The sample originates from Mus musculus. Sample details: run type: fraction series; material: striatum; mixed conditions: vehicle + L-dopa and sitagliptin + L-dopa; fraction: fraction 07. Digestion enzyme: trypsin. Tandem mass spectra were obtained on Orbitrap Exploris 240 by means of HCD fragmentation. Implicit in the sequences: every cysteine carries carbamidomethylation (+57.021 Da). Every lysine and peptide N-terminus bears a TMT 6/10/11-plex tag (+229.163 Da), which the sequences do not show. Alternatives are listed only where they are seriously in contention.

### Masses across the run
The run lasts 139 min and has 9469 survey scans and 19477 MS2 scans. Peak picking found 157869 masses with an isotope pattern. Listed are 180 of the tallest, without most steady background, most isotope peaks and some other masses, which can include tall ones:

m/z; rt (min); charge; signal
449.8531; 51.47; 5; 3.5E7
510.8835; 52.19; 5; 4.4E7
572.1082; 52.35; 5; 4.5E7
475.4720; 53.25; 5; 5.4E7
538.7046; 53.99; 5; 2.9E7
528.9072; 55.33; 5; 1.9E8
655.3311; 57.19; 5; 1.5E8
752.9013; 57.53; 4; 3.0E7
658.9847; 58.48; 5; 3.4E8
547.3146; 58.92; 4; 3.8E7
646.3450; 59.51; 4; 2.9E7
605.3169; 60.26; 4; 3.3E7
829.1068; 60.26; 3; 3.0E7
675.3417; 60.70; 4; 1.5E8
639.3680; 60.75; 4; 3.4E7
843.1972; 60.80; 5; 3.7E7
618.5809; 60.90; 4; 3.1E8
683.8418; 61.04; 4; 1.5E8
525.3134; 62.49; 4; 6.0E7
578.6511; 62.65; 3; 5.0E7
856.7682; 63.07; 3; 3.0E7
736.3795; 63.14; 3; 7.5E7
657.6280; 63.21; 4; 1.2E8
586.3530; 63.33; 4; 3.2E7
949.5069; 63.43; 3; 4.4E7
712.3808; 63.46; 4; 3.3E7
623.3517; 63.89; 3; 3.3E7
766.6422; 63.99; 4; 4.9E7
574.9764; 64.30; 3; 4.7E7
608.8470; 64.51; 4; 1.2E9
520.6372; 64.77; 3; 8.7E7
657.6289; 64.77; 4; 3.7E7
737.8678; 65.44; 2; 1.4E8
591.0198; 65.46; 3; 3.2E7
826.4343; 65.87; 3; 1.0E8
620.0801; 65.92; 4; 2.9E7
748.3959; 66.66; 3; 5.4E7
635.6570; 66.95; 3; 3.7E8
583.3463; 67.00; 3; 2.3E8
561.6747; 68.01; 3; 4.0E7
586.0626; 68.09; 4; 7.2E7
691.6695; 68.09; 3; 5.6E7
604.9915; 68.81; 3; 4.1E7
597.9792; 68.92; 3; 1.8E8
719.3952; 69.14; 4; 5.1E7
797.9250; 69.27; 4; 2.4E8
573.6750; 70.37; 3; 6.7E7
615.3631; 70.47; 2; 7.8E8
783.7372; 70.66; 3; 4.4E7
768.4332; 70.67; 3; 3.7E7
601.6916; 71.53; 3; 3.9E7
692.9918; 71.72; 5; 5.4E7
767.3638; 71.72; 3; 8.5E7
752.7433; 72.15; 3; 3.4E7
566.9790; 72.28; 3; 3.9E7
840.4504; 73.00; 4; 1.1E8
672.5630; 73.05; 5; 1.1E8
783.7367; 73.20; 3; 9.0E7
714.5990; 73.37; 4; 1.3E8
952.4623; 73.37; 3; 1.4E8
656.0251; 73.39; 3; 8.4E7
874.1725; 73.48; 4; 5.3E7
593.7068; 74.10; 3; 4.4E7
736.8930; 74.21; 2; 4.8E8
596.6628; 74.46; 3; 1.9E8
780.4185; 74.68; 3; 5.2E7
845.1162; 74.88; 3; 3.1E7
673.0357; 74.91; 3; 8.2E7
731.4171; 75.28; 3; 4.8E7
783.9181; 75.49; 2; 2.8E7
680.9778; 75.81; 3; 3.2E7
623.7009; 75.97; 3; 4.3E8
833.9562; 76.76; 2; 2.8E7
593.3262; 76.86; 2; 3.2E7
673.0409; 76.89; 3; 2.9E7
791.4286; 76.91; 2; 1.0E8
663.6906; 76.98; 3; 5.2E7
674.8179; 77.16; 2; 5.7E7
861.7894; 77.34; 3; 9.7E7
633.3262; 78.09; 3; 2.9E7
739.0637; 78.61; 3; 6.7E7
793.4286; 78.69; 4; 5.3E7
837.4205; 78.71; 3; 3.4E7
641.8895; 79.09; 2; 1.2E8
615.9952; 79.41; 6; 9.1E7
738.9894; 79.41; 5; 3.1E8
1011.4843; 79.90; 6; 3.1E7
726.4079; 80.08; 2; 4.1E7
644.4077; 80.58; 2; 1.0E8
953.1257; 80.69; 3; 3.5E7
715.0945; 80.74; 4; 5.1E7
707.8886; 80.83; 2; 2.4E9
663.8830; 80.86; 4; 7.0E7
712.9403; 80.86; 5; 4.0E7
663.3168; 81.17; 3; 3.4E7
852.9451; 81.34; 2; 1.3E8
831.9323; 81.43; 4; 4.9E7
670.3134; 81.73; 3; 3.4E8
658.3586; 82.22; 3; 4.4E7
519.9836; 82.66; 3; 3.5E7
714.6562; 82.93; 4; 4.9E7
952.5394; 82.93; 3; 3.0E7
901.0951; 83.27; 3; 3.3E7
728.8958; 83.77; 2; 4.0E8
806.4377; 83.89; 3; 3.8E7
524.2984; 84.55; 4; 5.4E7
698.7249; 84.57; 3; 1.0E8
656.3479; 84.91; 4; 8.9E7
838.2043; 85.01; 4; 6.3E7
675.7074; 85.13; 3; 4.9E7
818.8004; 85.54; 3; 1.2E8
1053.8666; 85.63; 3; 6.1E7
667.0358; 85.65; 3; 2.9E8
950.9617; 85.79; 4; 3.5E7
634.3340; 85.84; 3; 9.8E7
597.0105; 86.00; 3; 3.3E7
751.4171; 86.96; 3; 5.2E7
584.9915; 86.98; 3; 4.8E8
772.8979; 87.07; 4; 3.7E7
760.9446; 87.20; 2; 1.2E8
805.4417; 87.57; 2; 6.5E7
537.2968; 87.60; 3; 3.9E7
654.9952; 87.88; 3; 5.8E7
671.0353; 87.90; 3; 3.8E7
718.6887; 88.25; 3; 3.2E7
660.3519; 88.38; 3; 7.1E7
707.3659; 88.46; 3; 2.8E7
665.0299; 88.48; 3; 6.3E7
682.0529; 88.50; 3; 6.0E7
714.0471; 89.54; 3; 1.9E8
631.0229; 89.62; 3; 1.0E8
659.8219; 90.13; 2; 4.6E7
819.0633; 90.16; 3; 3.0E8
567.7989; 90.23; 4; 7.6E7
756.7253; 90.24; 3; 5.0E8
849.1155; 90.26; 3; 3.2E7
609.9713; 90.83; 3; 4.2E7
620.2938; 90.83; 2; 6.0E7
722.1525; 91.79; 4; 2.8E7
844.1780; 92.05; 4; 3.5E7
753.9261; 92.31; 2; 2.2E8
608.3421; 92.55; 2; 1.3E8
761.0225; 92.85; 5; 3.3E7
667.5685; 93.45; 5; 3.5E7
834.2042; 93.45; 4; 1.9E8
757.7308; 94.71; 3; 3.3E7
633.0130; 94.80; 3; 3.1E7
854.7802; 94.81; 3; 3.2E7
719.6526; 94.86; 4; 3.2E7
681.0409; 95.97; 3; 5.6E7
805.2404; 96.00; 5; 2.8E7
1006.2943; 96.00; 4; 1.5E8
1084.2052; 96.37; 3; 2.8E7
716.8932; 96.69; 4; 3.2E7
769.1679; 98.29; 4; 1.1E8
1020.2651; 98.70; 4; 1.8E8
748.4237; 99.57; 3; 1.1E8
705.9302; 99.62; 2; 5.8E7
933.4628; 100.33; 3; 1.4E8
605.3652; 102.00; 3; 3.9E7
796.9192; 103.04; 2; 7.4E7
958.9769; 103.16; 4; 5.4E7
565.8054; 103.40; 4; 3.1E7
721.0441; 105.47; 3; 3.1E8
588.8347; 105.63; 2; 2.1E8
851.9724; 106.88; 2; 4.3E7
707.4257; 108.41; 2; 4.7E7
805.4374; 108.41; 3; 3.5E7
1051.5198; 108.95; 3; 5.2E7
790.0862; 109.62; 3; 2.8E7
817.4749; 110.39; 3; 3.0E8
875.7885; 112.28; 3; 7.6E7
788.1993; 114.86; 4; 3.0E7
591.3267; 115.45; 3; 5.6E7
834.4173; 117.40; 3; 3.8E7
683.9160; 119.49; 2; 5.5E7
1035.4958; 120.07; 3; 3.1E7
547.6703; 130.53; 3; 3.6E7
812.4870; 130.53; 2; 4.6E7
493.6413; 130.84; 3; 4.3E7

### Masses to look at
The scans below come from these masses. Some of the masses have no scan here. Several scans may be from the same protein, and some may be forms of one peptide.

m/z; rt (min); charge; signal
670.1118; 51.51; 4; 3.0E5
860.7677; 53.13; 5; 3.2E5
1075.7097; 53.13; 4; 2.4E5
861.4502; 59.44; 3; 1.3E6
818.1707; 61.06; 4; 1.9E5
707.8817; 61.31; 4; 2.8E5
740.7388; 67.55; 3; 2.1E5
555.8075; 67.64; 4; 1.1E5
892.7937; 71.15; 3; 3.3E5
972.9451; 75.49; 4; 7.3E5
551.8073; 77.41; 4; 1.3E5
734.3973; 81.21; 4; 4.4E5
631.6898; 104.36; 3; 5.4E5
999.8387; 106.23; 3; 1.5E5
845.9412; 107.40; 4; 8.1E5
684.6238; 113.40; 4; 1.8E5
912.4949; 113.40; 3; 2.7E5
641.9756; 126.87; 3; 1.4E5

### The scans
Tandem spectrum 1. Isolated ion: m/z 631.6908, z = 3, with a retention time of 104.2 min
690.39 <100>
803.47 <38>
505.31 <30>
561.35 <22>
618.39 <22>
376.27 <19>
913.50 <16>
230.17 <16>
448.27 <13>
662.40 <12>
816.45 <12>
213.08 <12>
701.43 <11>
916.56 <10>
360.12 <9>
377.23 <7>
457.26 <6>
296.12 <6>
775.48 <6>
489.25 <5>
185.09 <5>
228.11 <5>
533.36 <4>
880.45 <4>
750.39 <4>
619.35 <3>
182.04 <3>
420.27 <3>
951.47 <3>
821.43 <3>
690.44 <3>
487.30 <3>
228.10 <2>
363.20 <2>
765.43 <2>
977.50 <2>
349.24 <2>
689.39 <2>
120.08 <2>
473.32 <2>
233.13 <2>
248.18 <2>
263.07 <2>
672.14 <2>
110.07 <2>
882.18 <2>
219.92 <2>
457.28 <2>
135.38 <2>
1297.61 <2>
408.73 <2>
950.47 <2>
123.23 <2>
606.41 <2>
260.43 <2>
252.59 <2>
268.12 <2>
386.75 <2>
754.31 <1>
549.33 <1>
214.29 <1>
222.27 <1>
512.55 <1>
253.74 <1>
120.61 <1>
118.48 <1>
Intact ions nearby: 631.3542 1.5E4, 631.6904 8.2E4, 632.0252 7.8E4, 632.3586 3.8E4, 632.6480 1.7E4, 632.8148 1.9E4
Putative peptide: FALEILPDM[+15.9949]LEK (very high, 99%)
Protein: Interleukin-1 receptor accessory protein-like 1 (Il1rapl1, P59823)
Annotation: y1 +K at 376.27 | y2 +E at 505.31 | y3 +L at 618.39 | y4 +M[+15.9949] at 765.43 | y5 +D at 880.45 | y6 +P at 977.50 | y6²⁺ at 489.25 | b1 +F at 377.23 | b2 +A at 448.27 | b3 +L at 561.35 | b4 +E at 690.39 | b5 +I at 803.47 | b6 +L at 916.56 | y2-H2O at 487.30 | y4-CH4SO at 701.43 | y5-CH4SO at 816.45 | y6-CH4SO at 913.50 | y6-CH4SO²⁺ at 457.26 | a1 at 349.24 | a2 at 420.27 | a3 at 533.36 | a4 at 662.40 | a5 at 775.48 | internal PD-CO at 185.09 | internal PD at 213.08 | internal DM[+15.9949] at 263.07 | internal PDM[+15.9949] at 360.12 | imm(F) at 120.08 | cleaved tag at 230.17

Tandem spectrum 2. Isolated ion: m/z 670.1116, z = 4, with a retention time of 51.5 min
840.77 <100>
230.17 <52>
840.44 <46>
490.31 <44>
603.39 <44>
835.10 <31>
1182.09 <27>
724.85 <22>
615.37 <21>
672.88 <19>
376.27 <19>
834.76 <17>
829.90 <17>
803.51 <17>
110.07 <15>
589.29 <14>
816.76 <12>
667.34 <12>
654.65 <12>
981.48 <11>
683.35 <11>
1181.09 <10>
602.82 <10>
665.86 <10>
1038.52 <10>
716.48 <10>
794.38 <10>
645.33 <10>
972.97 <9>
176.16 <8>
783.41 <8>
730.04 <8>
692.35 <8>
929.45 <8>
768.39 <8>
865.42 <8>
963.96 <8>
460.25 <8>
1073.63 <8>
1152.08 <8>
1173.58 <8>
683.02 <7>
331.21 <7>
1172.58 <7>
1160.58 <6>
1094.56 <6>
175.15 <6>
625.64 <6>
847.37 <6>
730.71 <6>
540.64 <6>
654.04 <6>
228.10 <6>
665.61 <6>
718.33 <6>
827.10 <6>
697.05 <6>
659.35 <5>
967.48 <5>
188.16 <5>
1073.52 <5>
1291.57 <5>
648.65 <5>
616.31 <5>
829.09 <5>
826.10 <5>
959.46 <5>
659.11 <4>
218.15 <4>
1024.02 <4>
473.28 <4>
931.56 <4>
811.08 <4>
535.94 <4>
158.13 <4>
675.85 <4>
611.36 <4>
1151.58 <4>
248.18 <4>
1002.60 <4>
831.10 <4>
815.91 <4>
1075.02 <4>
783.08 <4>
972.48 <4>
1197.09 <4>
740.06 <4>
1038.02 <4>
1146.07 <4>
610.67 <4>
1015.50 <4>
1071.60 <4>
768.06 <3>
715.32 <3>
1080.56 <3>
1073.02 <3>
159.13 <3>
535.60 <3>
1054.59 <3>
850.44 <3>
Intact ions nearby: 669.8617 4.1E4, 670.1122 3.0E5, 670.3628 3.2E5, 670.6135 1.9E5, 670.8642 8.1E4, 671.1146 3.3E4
Putative peptide: TEEEEKEDRAAQSLLNK (very high, 99%)
Protein: ATP-dependent RNA helicase DDX19A (Ddx19a, Q61655)
Annotation: y1 +K at 376.27 | y2 +N at 490.31 | y3 +L at 603.39 | y4 +L at 716.48 | y5 +S at 803.51 | y6 +Q at 931.56 | y7 +A at 1002.60 | y8 +A at 1073.63 | y9²⁺ +R at 615.37 | y10²⁺ +D at 672.88 | y13³⁺ +EKE at 654.04 | y14³⁺ +E at 697.05 | y15³⁺ +E at 740.06 | y16³⁺ +E at 783.08 | b1 +T at 331.21 | b2 +E at 460.25 | b3 +E at 589.29 | b4 +E at 718.33 | b5 +E at 847.37 | b6²⁺ +K at 602.82 | b7²⁺ +E at 667.34 | b8²⁺ +D at 724.85 | b9³⁺ +R at 535.60 | b12³⁺ +AAQ at 625.64 | b13²⁺ +S at 981.48 | b13³⁺ at 654.65 | b14²⁺ +L at 1038.02 | b14³⁺ at 692.35 | b15²⁺ +L at 1094.56 | b15³⁺ at 730.04 | b16²⁺ +N at 1151.58 | b16³⁺ at 768.06 | y2-NH3 at 473.28 | b9-NH3²⁺ at 794.38 | b10-NH3²⁺ at 829.90 | b11-NH3²⁺ at 865.42 | b12-NH3²⁺ at 929.45 | b13-H2O²⁺ at 972.48 | b13-NH3²⁺ at 972.97 | prec-H2O⁴⁺ at 665.61 | prec-NH3⁴⁺ at 665.86 | cleaved tag at 230.17 | b9³⁺ iso1 at 535.94 | b16³⁺ iso1 at 768.39 | y16³⁺ iso1 at 783.41 | b16²⁺ iso1 at 1152.08

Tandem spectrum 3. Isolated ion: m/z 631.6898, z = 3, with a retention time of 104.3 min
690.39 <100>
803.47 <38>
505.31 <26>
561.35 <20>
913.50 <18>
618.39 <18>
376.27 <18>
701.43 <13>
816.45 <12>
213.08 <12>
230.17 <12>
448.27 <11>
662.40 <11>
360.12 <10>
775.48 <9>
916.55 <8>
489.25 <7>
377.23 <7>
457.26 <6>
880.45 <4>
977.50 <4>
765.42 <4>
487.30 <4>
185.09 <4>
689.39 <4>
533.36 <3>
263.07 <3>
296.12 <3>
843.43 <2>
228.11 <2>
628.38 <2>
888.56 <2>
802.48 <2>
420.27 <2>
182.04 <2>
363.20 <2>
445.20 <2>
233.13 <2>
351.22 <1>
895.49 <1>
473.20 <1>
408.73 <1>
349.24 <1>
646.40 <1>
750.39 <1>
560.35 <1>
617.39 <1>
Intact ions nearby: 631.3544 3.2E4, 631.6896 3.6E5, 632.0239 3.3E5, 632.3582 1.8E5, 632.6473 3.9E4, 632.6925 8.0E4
Same precursor as scan 1 and at about the same time. The peaks in common include scan 1's b6, y1, y2, y3, y4, y5, y6 and y6²⁺.
Putative peptide: FALEILPDM[+15.9949]LEK (very high, 99%)
Protein: Interleukin-1 receptor accessory protein-like 1 (Il1rapl1, P59823)
Annotation: y1 +K at 376.27 | y2 +E at 505.31 | y3 +L at 618.39 | y4 +M[+15.9949] at 765.42 | y5 +D at 880.45 | y6 +P at 977.50 | y6²⁺ at 489.25 | b1 +F at 377.23 | b2 +A at 448.27 | b3 +L at 561.35 | b4 +E at 690.39 | b5 +I at 803.47 | b6 +L at 916.55 | y2-H2O at 487.30 | y4-CH4SO at 701.43 | y5-CH4SO at 816.45 | y6-CH4SO at 913.50 | y6-CH4SO²⁺ at 457.26 | a1 at 349.24 | a2 at 420.27 | a3 at 533.36 | a4 at 662.40 | a5 at 775.48 | a6 at 888.56 | internal PD-CO at 185.09 | internal PD at 213.08 | internal DM[+15.9949] at 263.07 | internal PDM[+15.9949] at 360.12 | internal LPDM[+15.9949] at 473.20 | cleaved tag at 230.17

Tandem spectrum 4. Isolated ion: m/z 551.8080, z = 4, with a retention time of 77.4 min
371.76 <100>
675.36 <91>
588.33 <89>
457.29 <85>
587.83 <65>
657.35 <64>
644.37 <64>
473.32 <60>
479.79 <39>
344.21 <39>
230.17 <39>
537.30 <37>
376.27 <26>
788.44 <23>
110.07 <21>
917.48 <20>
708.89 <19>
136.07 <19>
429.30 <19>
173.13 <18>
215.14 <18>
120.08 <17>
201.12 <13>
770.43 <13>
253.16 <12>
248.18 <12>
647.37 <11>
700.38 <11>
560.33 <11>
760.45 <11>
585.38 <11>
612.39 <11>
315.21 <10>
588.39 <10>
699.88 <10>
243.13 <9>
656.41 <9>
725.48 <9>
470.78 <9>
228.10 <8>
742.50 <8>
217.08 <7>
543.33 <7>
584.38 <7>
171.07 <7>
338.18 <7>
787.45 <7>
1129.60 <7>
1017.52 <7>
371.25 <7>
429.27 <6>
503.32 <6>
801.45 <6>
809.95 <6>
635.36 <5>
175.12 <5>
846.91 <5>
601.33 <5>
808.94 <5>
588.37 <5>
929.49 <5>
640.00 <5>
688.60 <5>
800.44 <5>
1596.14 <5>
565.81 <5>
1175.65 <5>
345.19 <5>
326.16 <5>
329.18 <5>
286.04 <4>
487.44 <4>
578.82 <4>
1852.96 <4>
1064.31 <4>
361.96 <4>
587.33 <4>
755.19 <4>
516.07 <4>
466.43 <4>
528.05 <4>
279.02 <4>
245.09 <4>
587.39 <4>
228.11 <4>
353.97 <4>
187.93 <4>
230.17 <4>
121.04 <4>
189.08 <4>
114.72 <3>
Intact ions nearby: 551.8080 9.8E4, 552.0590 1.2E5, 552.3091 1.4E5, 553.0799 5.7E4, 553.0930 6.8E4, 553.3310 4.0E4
Putative peptide: NLMSLELTDTDIRPK (very high, 99%)
Protein: E3 ubiquitin-protein ligase DZIP3 (Dzip3, Q7TPV2)
Annotation: y1 +K at 376.27 | y2 +P at 473.32 | y3²⁺ +R at 315.21 | y4 +I at 742.50 | y4²⁺ at 371.76 | y5²⁺ +D at 429.27 | y6²⁺ +T at 479.79 | y7²⁺ +D at 537.30 | y8²⁺ +T at 587.83 | y9²⁺ +L at 644.37 | y10²⁺ +E at 708.89 | y12²⁺ +SL at 808.94 | b1 +N at 344.21 | b2 +L at 457.29 | b3 +M at 588.33 | b4 +S at 675.36 | b5 +L at 788.44 | b6 +E at 917.48 | y3-NH3 at 612.39 | y4-NH3 at 725.48 | y6-H2O²⁺ at 470.78 | y8-H2O²⁺ at 578.82 | y9-H2O²⁺ at 635.36 | y10-H2O²⁺ at 699.88 | b4-H2O at 657.35 | b5-H2O at 770.43 | a2 at 429.30 | a3 at 560.33 | a4 at 647.37 | a5 at 760.45 | internal SL-CO at 173.13 | internal TD-CO at 189.08 | internal SL at 201.12 | internal LT at 215.14 | internal TD at 217.08 | internal LE at 243.13 | cleaved tag at 230.17 | y10-H2O²⁺ iso1 at 700.38

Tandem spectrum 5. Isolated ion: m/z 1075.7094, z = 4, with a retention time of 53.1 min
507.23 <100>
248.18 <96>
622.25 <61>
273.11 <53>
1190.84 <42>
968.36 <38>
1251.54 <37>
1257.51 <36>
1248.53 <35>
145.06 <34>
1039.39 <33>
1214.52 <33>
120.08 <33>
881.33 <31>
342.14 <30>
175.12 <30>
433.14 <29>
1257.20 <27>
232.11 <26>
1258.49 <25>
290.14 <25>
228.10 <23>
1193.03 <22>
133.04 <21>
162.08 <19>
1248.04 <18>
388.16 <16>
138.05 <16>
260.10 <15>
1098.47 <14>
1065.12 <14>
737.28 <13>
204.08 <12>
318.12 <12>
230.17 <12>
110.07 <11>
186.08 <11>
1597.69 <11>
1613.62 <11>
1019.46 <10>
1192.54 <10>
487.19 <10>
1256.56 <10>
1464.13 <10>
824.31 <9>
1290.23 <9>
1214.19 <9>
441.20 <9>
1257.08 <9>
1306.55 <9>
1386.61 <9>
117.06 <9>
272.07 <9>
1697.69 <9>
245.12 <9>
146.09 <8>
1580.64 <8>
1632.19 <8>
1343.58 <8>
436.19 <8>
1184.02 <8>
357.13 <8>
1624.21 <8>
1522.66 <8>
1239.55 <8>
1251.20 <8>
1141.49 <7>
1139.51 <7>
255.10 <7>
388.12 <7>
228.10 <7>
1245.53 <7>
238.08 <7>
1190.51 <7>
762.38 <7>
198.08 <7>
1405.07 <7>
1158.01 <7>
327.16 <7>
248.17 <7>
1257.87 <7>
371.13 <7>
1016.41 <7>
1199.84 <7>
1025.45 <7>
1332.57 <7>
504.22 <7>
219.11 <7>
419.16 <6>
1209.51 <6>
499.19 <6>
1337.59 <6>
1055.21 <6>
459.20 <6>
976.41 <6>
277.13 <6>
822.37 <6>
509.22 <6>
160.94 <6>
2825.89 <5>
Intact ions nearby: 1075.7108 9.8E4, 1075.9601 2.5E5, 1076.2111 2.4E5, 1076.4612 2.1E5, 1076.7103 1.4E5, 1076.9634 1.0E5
Putative peptide: SGQCVQAFETHESDVNSVRYYPSGDAFASGSDDATCR (high, 90%)
Protein: Guanine nucleotide-binding protein subunit beta-5 (Gnb5, P62881)
Annotation: y1 +R at 175.12 | y3 +TC at 436.19 | y4 +A at 507.23 | y5 +D at 622.25 | y6 +D at 737.28 | y7 +S at 824.31 | y8 +G at 881.33 | y9 +S at 968.36 | y10 +A at 1039.39 | y12 +AF at 1257.51 | y16 at 1613.62 | y21²⁺ at 1141.49 | y23²⁺ +VN at 1248.04 | y2-NH3 at 318.12 | y3-NH3 at 419.16 | y26-NH3²⁺ at 1405.07 | y31-NH3²⁺ at 1697.69 | internal PSGD at 357.13 | internal QCV at 388.16 | internal CVQA at 459.20 | imm(H) at 110.07 | imm(F) at 120.08 | imm(C(cam)) at 133.04 | cleaved tag at 230.17 | y23²⁺ iso1 at 1248.53

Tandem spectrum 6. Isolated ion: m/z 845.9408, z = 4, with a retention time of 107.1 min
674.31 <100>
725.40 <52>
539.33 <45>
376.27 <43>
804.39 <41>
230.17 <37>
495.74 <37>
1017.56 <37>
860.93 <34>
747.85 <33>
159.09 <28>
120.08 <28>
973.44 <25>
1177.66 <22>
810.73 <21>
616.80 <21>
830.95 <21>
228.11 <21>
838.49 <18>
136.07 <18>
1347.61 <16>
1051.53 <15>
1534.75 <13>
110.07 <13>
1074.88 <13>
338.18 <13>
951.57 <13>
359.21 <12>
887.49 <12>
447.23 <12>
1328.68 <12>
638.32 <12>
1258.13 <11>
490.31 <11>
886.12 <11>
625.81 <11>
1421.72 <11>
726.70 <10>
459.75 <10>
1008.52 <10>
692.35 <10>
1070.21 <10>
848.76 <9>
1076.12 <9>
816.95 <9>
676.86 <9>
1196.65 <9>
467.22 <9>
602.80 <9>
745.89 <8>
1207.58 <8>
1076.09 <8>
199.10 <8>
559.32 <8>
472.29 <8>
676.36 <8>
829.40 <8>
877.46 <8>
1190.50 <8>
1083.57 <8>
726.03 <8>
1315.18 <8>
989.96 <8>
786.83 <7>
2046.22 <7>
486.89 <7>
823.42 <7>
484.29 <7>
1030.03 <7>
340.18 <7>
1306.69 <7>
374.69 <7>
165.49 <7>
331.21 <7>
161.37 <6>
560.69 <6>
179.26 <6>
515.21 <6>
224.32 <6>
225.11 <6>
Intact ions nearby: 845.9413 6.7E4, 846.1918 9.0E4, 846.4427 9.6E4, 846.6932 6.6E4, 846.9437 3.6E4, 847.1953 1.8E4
Putative peptide: EISCRDIEDFLLPTREPEILWYK (very high, 99%)
Protein: Interleukin-1 receptor accessory protein-like 1 (Il1rapl1, P59823)
Annotation: y1 +K at 376.27 | y2 +Y at 539.33 | y3 +W at 725.40 | y4 +L at 838.49 | y5 +I at 951.57 | y7 +PE at 1177.66 | y11²⁺ at 830.95 | y12²⁺ +L at 887.49 | y14²⁺ +FL at 1017.56 | b1 +E at 359.21 | b2 +I at 472.29 | b3 +S at 559.32 | b6²⁺ +CRD at 495.74 | b8²⁺ +IE at 616.80 | b9 +D at 1347.61 | b9²⁺ at 674.31 | b10²⁺ +F at 747.85 | b11²⁺ +L at 804.39 | b12²⁺ +L at 860.93 | b15³⁺ +PTR at 692.35 | b18³⁺ +EPE at 810.73 | b20²⁺ +IL at 1328.68 | b20³⁺ at 886.12 | b21²⁺ +W at 1421.72 | b6-NH3 at 973.44 | a1 at 331.21 | internal PT at 199.10 | internal PEI at 340.18 | imm(F) at 120.08 | imm(Y) at 136.07 | imm(W) at 159.09 | cleaved tag at 230.17

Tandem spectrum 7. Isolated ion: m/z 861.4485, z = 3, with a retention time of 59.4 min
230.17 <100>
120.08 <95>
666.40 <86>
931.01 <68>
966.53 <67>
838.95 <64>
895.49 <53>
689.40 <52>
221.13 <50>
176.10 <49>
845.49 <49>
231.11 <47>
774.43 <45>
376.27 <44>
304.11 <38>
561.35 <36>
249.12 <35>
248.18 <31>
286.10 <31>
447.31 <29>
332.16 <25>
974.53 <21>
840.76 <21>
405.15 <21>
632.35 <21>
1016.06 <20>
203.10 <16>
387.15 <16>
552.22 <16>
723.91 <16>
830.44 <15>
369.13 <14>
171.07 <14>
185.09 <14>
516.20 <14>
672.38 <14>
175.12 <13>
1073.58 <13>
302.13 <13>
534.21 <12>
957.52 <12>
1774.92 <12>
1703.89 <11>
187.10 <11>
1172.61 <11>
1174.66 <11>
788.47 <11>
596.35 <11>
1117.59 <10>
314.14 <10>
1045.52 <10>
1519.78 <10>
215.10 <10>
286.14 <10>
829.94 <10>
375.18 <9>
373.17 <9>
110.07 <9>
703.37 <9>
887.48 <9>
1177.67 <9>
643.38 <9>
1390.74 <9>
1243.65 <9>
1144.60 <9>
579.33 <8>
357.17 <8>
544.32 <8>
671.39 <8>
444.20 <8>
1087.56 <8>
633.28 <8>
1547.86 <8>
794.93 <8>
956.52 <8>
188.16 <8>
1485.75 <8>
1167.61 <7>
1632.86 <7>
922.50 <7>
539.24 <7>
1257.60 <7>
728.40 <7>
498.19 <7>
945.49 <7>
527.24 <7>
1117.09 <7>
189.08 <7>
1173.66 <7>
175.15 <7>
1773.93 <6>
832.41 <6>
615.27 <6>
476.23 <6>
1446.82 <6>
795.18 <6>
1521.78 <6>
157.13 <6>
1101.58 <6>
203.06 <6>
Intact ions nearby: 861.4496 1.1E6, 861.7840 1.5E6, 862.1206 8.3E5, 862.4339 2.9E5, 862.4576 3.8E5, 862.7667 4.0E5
Putative peptide: none found

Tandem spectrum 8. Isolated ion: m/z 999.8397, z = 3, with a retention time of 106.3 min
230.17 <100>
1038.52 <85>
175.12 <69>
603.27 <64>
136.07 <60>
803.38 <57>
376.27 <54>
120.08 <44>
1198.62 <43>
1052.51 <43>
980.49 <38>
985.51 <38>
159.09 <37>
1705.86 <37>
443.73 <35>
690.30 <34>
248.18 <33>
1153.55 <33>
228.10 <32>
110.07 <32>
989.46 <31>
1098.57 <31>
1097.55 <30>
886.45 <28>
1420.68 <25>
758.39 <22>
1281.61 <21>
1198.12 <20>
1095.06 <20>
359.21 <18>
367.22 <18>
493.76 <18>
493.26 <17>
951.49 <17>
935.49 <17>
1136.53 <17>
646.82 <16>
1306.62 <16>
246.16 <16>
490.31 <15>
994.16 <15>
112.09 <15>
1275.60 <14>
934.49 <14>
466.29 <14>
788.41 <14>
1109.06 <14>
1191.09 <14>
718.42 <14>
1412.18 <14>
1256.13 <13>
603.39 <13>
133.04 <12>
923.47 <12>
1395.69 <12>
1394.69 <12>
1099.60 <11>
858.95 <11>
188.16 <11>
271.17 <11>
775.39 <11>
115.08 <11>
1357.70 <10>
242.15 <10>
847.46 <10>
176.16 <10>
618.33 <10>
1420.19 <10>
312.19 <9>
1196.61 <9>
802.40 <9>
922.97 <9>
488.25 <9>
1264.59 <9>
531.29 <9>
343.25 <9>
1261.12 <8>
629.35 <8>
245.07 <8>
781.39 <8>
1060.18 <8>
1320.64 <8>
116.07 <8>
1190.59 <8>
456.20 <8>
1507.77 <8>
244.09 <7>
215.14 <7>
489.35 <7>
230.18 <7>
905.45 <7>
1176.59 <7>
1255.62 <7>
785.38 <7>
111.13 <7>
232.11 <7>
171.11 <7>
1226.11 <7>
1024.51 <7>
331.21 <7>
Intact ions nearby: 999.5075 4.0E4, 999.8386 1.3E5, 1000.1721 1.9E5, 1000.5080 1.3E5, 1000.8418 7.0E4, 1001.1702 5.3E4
Putative peptide: EEDSIWFRPTLLQDSGLYACVIR (very high, 99%)
Protein: Interleukin-1 receptor accessory protein-like 1 (Il1rapl1, P59823)
Annotation: y1 +R at 175.12 | y5 at 618.33 | y6 +Y at 781.39 | y8 +GL at 951.49 | y9 +S at 1038.52 | y10 +D at 1153.55 | y11 +Q at 1281.61 | y12 +L at 1394.69 | y13 +L at 1507.77 | y15 +PT at 1705.86 | y20²⁺ at 1198.12 | y21²⁺ +D at 1255.62 | b1 +E at 359.21 | b2 +E at 488.25 | b3 +D at 603.27 | b4 +S at 690.30 | b5 +I at 803.38 | b6 +W at 989.46 | b7 +F at 1136.53 | b8²⁺ +R at 646.82 | b11²⁺ +PTL at 802.40 | b12²⁺ +L at 858.95 | b13²⁺ +Q at 922.97 | b14²⁺ +D at 980.49 | b16²⁺ +SG at 1052.51 | b17²⁺ +L at 1109.06 | b18²⁺ +Y at 1190.59 | b19²⁺ +A at 1226.11 | b22²⁺ +CVI at 1412.18 | y2-NH3 at 271.17 | y11-NH3 at 1264.59 | b5-H2O at 785.38 | b8-NH3 at 1275.60 | a1 at 331.21 | a5 at 775.39 | prec-NH3³⁺ at 994.16 | internal GL at 171.11 | internal TL at 215.14 | internal LQ at 242.15 | internal QD at 244.09 | internal ED at 245.07 | internal PTL at 312.19 | imm(R-NH3) at 112.09 | imm(F) at 120.08 | imm(C(cam)) at 133.04 | imm(Y) at 136.07 | imm(W) at 159.09 | cleaved tag at 230.17 | b13²⁺ iso1 at 923.47 | b18²⁺ iso1 at 1191.09 | y20²⁺ iso1 at 1198.62 | y21²⁺ iso1 at 1256.13 | y12 iso1 at 1395.69

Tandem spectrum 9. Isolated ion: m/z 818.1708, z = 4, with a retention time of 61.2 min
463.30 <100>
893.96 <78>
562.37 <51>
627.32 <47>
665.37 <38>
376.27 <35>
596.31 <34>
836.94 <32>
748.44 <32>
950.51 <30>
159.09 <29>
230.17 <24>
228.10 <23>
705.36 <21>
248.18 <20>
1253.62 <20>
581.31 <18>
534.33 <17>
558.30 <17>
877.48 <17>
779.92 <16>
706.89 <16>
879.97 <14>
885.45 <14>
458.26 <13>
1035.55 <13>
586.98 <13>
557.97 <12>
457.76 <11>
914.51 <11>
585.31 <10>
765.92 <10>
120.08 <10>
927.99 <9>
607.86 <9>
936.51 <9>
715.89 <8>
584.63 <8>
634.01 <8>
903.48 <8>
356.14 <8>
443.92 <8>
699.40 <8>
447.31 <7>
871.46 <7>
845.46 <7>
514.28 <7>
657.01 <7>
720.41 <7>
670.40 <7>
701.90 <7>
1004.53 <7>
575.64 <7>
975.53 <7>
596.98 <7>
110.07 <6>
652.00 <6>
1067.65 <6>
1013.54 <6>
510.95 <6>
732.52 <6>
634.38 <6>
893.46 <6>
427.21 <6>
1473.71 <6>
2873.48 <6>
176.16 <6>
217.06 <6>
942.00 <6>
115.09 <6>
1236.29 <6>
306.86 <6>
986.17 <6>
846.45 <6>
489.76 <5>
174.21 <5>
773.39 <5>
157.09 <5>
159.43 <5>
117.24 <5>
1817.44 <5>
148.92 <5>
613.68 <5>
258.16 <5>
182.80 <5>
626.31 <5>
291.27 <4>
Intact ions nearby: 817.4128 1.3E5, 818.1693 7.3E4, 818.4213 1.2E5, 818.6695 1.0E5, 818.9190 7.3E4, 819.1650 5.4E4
Putative peptide: IKETHFDTQNNISTM[+15.9949]SAEWVSK (very high, 99%)
Protein: ATP-dependent DNA/RNA helicase DHX36 (Dhx36, Q8VHK9)
Annotation: y1 +K at 376.27 | y2 +S at 463.30 | y3 +V at 562.37 | y4 +W at 748.44 | y5 +E at 877.48 | b5 at 1067.65 | b5²⁺ at 534.33 | b6²⁺ +F at 607.86 | b7²⁺ +D at 665.37 | b7³⁺ at 443.92 | b8²⁺ +T at 715.89 | b9²⁺ +Q at 779.92 | b10²⁺ +N at 836.94 | b10³⁺ at 558.30 | b11²⁺ +N at 893.96 | b11³⁺ at 596.31 | b12²⁺ +I at 950.51 | b12³⁺ at 634.01 | b8-H2O²⁺ at 706.89 | b11-NH3²⁺ at 885.45 | b12-NH3²⁺ at 942.00 | b14-H2O²⁺ at 1035.55 | imm(H) at 110.07 | imm(F) at 120.08 | imm(W) at 159.09 | cleaved tag at 230.17

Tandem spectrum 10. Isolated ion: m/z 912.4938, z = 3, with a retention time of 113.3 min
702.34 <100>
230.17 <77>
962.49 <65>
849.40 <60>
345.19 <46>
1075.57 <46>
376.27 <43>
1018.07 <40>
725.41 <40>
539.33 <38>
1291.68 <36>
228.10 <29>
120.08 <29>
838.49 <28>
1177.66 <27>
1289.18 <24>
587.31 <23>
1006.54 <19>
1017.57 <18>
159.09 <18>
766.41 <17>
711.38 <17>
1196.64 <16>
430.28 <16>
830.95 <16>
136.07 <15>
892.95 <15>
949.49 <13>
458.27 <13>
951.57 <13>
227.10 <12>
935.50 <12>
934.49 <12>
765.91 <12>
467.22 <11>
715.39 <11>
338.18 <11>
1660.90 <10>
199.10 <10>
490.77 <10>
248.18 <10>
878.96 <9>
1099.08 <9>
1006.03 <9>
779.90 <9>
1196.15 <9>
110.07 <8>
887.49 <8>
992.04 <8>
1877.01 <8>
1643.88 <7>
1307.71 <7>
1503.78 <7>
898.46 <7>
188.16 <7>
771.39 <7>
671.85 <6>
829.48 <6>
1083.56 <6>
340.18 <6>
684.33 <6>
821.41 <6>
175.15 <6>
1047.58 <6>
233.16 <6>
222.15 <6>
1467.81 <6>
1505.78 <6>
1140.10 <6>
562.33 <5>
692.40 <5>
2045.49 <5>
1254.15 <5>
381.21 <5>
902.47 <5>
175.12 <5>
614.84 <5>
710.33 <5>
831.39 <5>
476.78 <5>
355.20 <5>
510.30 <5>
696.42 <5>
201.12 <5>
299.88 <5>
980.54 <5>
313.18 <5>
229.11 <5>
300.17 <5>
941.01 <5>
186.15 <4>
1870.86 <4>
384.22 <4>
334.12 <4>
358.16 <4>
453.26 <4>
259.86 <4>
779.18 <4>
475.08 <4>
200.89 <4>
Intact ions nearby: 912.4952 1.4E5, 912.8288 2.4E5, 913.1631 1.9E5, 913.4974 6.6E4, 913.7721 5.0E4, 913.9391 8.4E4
Compared with scan 6, the neutral mass is about 645.27 Da lighter. The peaks in common include that scan's y2, y3, y4, y5, y7, y11²⁺, y12²⁺ and y14²⁺. Moved by the same mass, divided by the ion's charge: scan 6's b9 to 702.34 (b4 here), b20²⁺ to 1006.03 (b15²⁺ here), b21²⁺ to 1099.08 (b16²⁺ here).
Putative peptide: DIEDFLLPTREPEILWYK (very high, 99%)
Protein: Interleukin-1 receptor accessory protein-like 1 (Il1rapl1, P59823)
Annotation: y1 +K at 376.27 | y2 +Y at 539.33 | y3 +W at 725.41 | y4 +L at 838.49 | y5 +I at 951.57 | y7 +PE at 1177.66 | y11 at 1660.90 | y11²⁺ at 830.95 | y12²⁺ +L at 887.49 | y14²⁺ +FL at 1017.57 | y17²⁺ +IED at 1196.15 | b1 +D at 345.19 | b2 +I at 458.27 | b3 +E at 587.31 | b4 +D at 702.34 | b5 +F at 849.40 | b6 +L at 962.49 | b7 +L at 1075.57 | b10²⁺ +PTR at 715.39 | b11²⁺ +E at 779.90 | b13²⁺ +PE at 892.95 | b14²⁺ +I at 949.49 | b15²⁺ +L at 1006.03 | b16²⁺ +W at 1099.08 | y11-NH3 at 1643.88 | b4-H2O at 684.33 | b5-H2O at 831.39 | b11-NH3²⁺ at 771.39 | a2 at 430.28 | a5 at 821.41 | a6 at 934.49 | a7 at 1047.58 | internal PT at 199.10 | internal EP at 227.10 | internal LW at 300.17 | internal PEI at 340.18 | internal PTR at 355.20 | internal IED at 358.16 | internal PEIL at 453.26 | internal PTREPE at 710.33 | imm(F) at 120.08 | imm(Y) at 136.07 | imm(W) at 159.09 | cleaved tag at 230.17 | a6 iso1 at 935.50 | b15²⁺ iso1 at 1006.54 | y14²⁺ iso1 at 1018.07 | y17²⁺ iso1 at 1196.64

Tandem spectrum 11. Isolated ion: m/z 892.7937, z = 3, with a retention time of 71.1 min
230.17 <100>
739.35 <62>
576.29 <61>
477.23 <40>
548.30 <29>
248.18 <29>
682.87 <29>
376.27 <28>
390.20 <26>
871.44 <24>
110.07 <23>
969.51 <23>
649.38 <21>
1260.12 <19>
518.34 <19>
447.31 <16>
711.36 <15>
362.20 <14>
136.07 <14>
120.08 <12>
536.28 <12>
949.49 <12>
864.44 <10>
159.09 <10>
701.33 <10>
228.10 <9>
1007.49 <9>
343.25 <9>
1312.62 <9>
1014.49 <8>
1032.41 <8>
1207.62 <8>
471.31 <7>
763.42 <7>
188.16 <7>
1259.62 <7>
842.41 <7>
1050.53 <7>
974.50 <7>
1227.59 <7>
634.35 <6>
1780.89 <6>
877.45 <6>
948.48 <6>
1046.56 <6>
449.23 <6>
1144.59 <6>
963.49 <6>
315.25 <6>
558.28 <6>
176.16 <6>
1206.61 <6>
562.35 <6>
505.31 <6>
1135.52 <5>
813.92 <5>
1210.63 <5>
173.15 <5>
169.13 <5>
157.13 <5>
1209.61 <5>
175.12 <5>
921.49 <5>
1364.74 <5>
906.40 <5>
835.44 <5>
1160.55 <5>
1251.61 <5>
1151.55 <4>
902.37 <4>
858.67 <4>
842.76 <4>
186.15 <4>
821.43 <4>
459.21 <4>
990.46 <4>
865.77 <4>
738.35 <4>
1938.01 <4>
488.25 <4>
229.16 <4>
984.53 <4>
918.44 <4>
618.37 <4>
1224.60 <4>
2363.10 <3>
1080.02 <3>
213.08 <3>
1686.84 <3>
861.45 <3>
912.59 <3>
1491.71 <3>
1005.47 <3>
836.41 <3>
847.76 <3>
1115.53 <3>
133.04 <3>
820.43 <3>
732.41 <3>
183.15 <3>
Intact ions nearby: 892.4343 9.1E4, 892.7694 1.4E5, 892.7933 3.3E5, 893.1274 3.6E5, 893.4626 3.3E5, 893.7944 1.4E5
Putative peptide: CSVYPLTFDKN[+0.9840]ENMAAK (low, 55%) / CSVYPLTFDKNEN[+0.9840]MAAK (very low, 25%)
Protein: Guanine nucleotide-binding protein subunit beta-5 (Gnb5, P62881), if the peptide is right
Annotation (first sequence): y1 +K at 376.27 | y2 +A at 447.31 | y3 +A at 518.34 | y4 +M at 649.38 | y5 +N at 763.42 | y7 +N[+0.9840]E at 1007.49 | y8 +K at 1364.74 | y8²⁺ at 682.87 | y10²⁺ +FD at 813.92 | y11²⁺ +T at 864.44 | y13 +PL at 1938.01 | y13²⁺ at 969.51 | b1 +C at 390.20 | b2 +S at 477.23 | b3 +V at 576.29 | b4 +Y at 739.35 | b5 +P at 836.41 | b6 +L at 949.49 | b7 +T at 1050.53 | b9 +FD at 1312.62 | b10²⁺ +K at 835.44 | b13²⁺ +N[+0.9840]EN at 1014.49 | b14²⁺ +M at 1080.02 | b15²⁺ +A at 1115.53 | y7-NH3 at 990.46 | b2-H2O at 459.21 | b3-H2O at 558.28 | a1 at 362.20 | a2 at 449.23 | a3 at 548.30 | a4 at 711.36 | a6 at 921.49 | imm(F) at 120.08 | imm(C(cam)) at 133.04 | imm(Y) at 136.07 | cleaved tag at 230.17

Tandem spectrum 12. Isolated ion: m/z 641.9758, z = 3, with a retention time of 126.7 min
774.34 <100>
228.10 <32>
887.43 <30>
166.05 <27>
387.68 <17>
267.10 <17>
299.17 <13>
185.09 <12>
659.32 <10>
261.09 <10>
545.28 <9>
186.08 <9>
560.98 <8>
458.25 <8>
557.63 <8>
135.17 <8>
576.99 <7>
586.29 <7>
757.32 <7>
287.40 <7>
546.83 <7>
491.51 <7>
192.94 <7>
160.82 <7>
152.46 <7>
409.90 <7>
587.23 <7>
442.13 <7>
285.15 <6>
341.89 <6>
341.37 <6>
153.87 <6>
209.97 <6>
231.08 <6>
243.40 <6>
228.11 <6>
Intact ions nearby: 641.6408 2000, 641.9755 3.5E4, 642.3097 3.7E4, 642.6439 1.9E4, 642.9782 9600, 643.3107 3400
Putative peptide: NNSNDIVNAIMELTM[+15.9949] (very high, 99%)
Protein: Nascent polypeptide-associated complex subunit alpha (Naca, Q60817)
Annotation: y1 +M[+15.9949] at 166.05 | y2 +T at 267.10 | b2 +NN at 458.25 | b3 +S at 545.28 | b4 +N at 659.32 | b5 +D at 774.34 | b6 +I at 887.43 | b5-NH3 at 757.32 | internal NA at 186.08 | internal ME at 261.09 | internal VNA at 285.15 | internal NAI at 299.17

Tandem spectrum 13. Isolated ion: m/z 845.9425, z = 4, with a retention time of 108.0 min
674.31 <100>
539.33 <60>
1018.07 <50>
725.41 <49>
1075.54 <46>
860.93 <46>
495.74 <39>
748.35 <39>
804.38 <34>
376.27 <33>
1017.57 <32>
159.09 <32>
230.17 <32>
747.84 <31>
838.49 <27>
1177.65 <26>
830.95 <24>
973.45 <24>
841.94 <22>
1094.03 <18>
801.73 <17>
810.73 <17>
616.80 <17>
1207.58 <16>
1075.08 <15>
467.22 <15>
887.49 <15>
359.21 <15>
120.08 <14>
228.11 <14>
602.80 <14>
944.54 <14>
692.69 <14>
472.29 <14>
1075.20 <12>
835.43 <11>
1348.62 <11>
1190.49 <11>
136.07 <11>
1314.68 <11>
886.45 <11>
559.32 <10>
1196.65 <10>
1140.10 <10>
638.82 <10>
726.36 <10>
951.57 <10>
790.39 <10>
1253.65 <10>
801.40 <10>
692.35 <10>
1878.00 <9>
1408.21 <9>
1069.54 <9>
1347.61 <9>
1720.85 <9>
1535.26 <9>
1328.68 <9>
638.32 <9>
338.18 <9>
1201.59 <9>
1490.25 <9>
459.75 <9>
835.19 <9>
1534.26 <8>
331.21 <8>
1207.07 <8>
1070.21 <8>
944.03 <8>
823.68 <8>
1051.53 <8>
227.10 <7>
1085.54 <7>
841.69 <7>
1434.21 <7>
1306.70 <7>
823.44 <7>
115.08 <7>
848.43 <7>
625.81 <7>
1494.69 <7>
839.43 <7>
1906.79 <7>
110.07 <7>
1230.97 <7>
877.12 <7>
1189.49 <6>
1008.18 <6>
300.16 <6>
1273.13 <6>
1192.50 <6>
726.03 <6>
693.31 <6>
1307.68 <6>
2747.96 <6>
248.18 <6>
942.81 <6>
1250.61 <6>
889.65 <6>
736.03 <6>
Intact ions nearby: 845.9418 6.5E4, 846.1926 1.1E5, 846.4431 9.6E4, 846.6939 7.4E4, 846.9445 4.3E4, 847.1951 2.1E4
Same precursor as scan 6. The peaks in common include that scan's y2, y3, y4, y5, y7, y11²⁺, y12²⁺ and y14²⁺.
Putative peptide: EISCRDIEDFLLPTREPEILWYK (very high, 99%)
Protein: Interleukin-1 receptor accessory protein-like 1 (Il1rapl1, P59823)
Annotation: y1 +K at 376.27 | y2 +Y at 539.33 | y3 +W at 725.41 | y4 +L at 838.49 | y5 +I at 951.57 | y7 +PE at 1177.65 | y8 +E at 1306.70 | y11²⁺ +PTR at 830.95 | y12²⁺ +L at 887.49 | y13²⁺ +L at 944.03 | y14²⁺ +F at 1017.57 | y15²⁺ +D at 1075.08 | y18²⁺ +DIE at 1253.65 | y22³⁺ at 1008.18 | b1 +E at 359.21 | b2 +I at 472.29 | b3 +S at 559.32 | b6²⁺ +CRD at 495.74 | b8²⁺ +IE at 616.80 | b9 +D at 1347.61 | b9²⁺ at 674.31 | b10 +F at 1494.69 | b10²⁺ at 747.84 | b11²⁺ +L at 804.38 | b12 +L at 1720.85 | b12²⁺ at 860.93 | b15³⁺ +PTR at 692.35 | b18³⁺ +EPE at 810.73 | b19³⁺ +I at 848.43 | b20²⁺ +L at 1328.68 | b6-NH3 at 973.45 | b7-H2O at 1085.54 | b16-NH3²⁺ at 1094.03 | b18-NH3²⁺ at 1207.07 | a1 at 331.21 | prec-NH3⁴⁺ at 841.69 | internal EP at 227.10 | internal LW at 300.16 | imm(F) at 120.08 | imm(Y) at 136.07 | imm(W) at 159.09 | cleaved tag at 230.17 | b15³⁺ iso1 at 692.69 | b10²⁺ iso1 at 748.35 | prec-NH3⁴⁺ iso1 at 841.94 | y13²⁺ iso1 at 944.54 | y14²⁺ iso1 at 1018.07 | b18-NH3²⁺ iso1 at 1207.58 | b9 iso1 at 1348.62

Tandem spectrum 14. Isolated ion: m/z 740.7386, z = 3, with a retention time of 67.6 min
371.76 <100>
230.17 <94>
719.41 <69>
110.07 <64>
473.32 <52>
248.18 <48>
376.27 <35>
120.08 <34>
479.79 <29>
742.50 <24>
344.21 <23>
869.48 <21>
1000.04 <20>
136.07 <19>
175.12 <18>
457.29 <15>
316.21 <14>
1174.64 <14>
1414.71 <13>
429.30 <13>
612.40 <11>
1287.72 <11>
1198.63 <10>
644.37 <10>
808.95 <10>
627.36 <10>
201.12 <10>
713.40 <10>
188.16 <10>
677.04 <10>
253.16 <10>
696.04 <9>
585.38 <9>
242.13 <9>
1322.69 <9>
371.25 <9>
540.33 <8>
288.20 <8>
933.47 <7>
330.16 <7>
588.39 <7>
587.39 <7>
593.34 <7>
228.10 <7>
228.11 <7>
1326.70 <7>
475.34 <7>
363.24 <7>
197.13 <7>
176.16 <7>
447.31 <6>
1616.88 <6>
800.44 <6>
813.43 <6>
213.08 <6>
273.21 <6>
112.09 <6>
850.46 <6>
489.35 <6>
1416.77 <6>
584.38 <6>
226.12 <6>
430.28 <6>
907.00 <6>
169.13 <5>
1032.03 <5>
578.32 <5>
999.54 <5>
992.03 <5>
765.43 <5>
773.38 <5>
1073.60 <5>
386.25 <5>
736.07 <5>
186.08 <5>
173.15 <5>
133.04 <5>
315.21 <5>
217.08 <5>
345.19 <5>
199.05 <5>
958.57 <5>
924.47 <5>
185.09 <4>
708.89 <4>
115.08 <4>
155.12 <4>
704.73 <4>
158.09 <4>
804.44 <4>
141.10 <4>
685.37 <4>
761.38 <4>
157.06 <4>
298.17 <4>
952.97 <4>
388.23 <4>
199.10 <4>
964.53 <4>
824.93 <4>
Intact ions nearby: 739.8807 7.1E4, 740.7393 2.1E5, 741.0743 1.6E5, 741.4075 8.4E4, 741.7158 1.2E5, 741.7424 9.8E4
Compared with scan 4, this peptide measures about 15.99 Da heavier. Shared peaks include scan 4's y2, y3²⁺, y4, y4²⁺, y6²⁺, y9²⁺, y10²⁺ and y12²⁺. Shifted by that mass: that scan's b5 to 804.44, b6 to 933.47.
Putative peptide: NLM[+15.9949]SLELTDTDIRPK (very high, 99%)
Protein: E3 ubiquitin-protein ligase DZIP3 (Dzip3, Q7TPV2)
Annotation: y1 +K at 376.27 | y2 +P at 473.32 | y3²⁺ +R at 315.21 | y4 +I at 742.50 | y4²⁺ at 371.76 | y6 +TD at 958.57 | y6²⁺ at 479.79 | y7 +D at 1073.60 | y8 +T at 1174.64 | y9 +L at 1287.72 | y9²⁺ at 644.37 | y10 +E at 1416.77 | y10²⁺ at 708.89 | y11²⁺ +L at 765.43 | y12 +S at 1616.88 | y12²⁺ at 808.95 | b1 +N at 344.21 | b2 +L at 457.29 | b5 +M[+15.9949]SL at 804.44 | b6 +E at 933.47 | y3-NH3 at 612.40 | y4-NH3²⁺ at 363.24 | b3-CH4SO at 540.33 | b4-CH4SO at 627.36 | b6-CH4SO at 869.48 | b9-CH4SO at 1198.63 | b11-CH4SO at 1414.71 | a1 at 316.21 | a2 at 429.30 | prec-CH4SO³⁺ at 719.41 | internal SLE at 330.16 | imm(R-NH3) at 112.09 | cleaved tag at 230.17

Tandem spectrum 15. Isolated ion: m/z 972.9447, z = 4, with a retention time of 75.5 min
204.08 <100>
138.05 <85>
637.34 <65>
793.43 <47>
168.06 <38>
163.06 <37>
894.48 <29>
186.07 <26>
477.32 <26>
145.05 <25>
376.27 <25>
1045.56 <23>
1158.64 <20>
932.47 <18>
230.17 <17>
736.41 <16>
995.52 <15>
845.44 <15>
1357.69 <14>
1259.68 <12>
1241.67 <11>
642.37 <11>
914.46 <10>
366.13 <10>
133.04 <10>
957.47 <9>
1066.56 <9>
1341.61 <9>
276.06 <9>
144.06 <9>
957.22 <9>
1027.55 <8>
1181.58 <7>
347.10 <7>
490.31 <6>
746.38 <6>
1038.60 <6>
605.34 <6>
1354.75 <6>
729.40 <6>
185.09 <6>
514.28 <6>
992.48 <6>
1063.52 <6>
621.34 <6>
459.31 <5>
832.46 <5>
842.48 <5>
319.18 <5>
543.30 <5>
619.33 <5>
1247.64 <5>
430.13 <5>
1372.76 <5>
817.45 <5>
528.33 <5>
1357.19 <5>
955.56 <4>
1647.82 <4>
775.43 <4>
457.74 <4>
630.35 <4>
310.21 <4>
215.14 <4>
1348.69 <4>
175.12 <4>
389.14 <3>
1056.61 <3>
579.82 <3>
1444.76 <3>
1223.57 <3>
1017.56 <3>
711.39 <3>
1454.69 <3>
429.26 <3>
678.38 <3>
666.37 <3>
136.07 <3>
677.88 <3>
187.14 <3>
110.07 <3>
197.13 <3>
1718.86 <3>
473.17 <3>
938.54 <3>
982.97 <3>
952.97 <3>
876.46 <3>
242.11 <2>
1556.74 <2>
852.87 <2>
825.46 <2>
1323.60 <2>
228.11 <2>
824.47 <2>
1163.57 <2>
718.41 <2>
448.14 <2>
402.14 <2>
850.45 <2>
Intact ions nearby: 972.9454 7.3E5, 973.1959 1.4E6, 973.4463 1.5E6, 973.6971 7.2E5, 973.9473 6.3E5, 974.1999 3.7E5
Putative peptide: EHAVTM[+15.9949]PCTWVM[+15.9949]ACAYAPSGCAIACGGLDNK (high, 90%)
Protein: Guanine nucleotide-binding protein subunit beta-5 (Gnb5, P62881)
Annotation: y1 +K at 376.27 | y2 +N at 490.31 | y3 +D at 605.34 | y6 +GGL at 832.46 | y7 +C at 992.48 | y8 +A at 1063.52 | y10 +AI at 1247.64 | b4 at 666.37 | b6 +TM[+15.9949] at 914.46 | b12²⁺ at 852.87 | b6-CH4SO at 850.45 | imm(H) at 110.07 | imm(C(cam)) at 133.04 | imm(Y) at 136.07 | cleaved tag at 230.17

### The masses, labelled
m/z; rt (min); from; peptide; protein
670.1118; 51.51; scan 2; TEEEEKEDRAAQSLLNK; Ddx19a
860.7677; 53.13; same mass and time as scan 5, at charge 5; SGQCVQAFETHESDVNSVRYYPSGDAFASGSDDATCR; Gnb5
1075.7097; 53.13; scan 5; SGQCVQAFETHESDVNSVRYYPSGDAFASGSDDATCR; Gnb5
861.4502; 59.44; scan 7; unassigned; -
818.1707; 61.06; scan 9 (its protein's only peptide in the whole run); IKETHFDTQNNISTM[+15.9949]SAEWVSK; Dhx36 (rests on one peptide)
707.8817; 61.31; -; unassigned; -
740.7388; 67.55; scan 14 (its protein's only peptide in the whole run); NLM[+15.9949]SLELTDTDIRPK; Dzip3 (rests on one peptide)
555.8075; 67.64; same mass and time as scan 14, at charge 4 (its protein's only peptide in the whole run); NLM[+15.9949]SLELTDTDIRPK; Dzip3 (rests on one peptide)
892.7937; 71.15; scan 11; CSVYPLTFDKN[+0.9840]ENMAAK (uncertain); Gnb5, if the peptide is right
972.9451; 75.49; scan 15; EHAVTM[+15.9949]PCTWVM[+15.9949]ACAYAPSGCAIACGGLDNK; Gnb5
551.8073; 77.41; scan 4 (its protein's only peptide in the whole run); NLMSLELTDTDIRPK; Dzip3 (rests on one peptide)
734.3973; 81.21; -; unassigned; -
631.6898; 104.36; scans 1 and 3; FALEILPDM[+15.9949]LEK; Il1rapl1
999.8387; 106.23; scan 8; EEDSIWFRPTLLQDSGLYACVIR; Il1rapl1
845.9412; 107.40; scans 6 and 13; EISCRDIEDFLLPTREPEILWYK; Il1rapl1
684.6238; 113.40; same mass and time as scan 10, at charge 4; DIEDFLLPTREPEILWYK; Il1rapl1
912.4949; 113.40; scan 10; DIEDFLLPTREPEILWYK; Il1rapl1
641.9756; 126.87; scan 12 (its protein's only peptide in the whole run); NNSNDIVNAIMELTM[+15.9949]; Naca (rests on one peptide)

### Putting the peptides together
- Scans 1, 3, 6, 8, 10 and 13: 4 peptides of Interleukin-1 receptor accessory protein-like 1 (Il1rapl1, P59823). These scans cover residues 99-121, 161-183 and 429-440 of its 695 residues.
- Scans 5 and 15: 2 peptides of Guanine nucleotide-binding protein subunit beta-5 (Gnb5, P62881). These scans cover residues 140-170 and 270-306 of its 395 residues. Scan 11 may belong here too.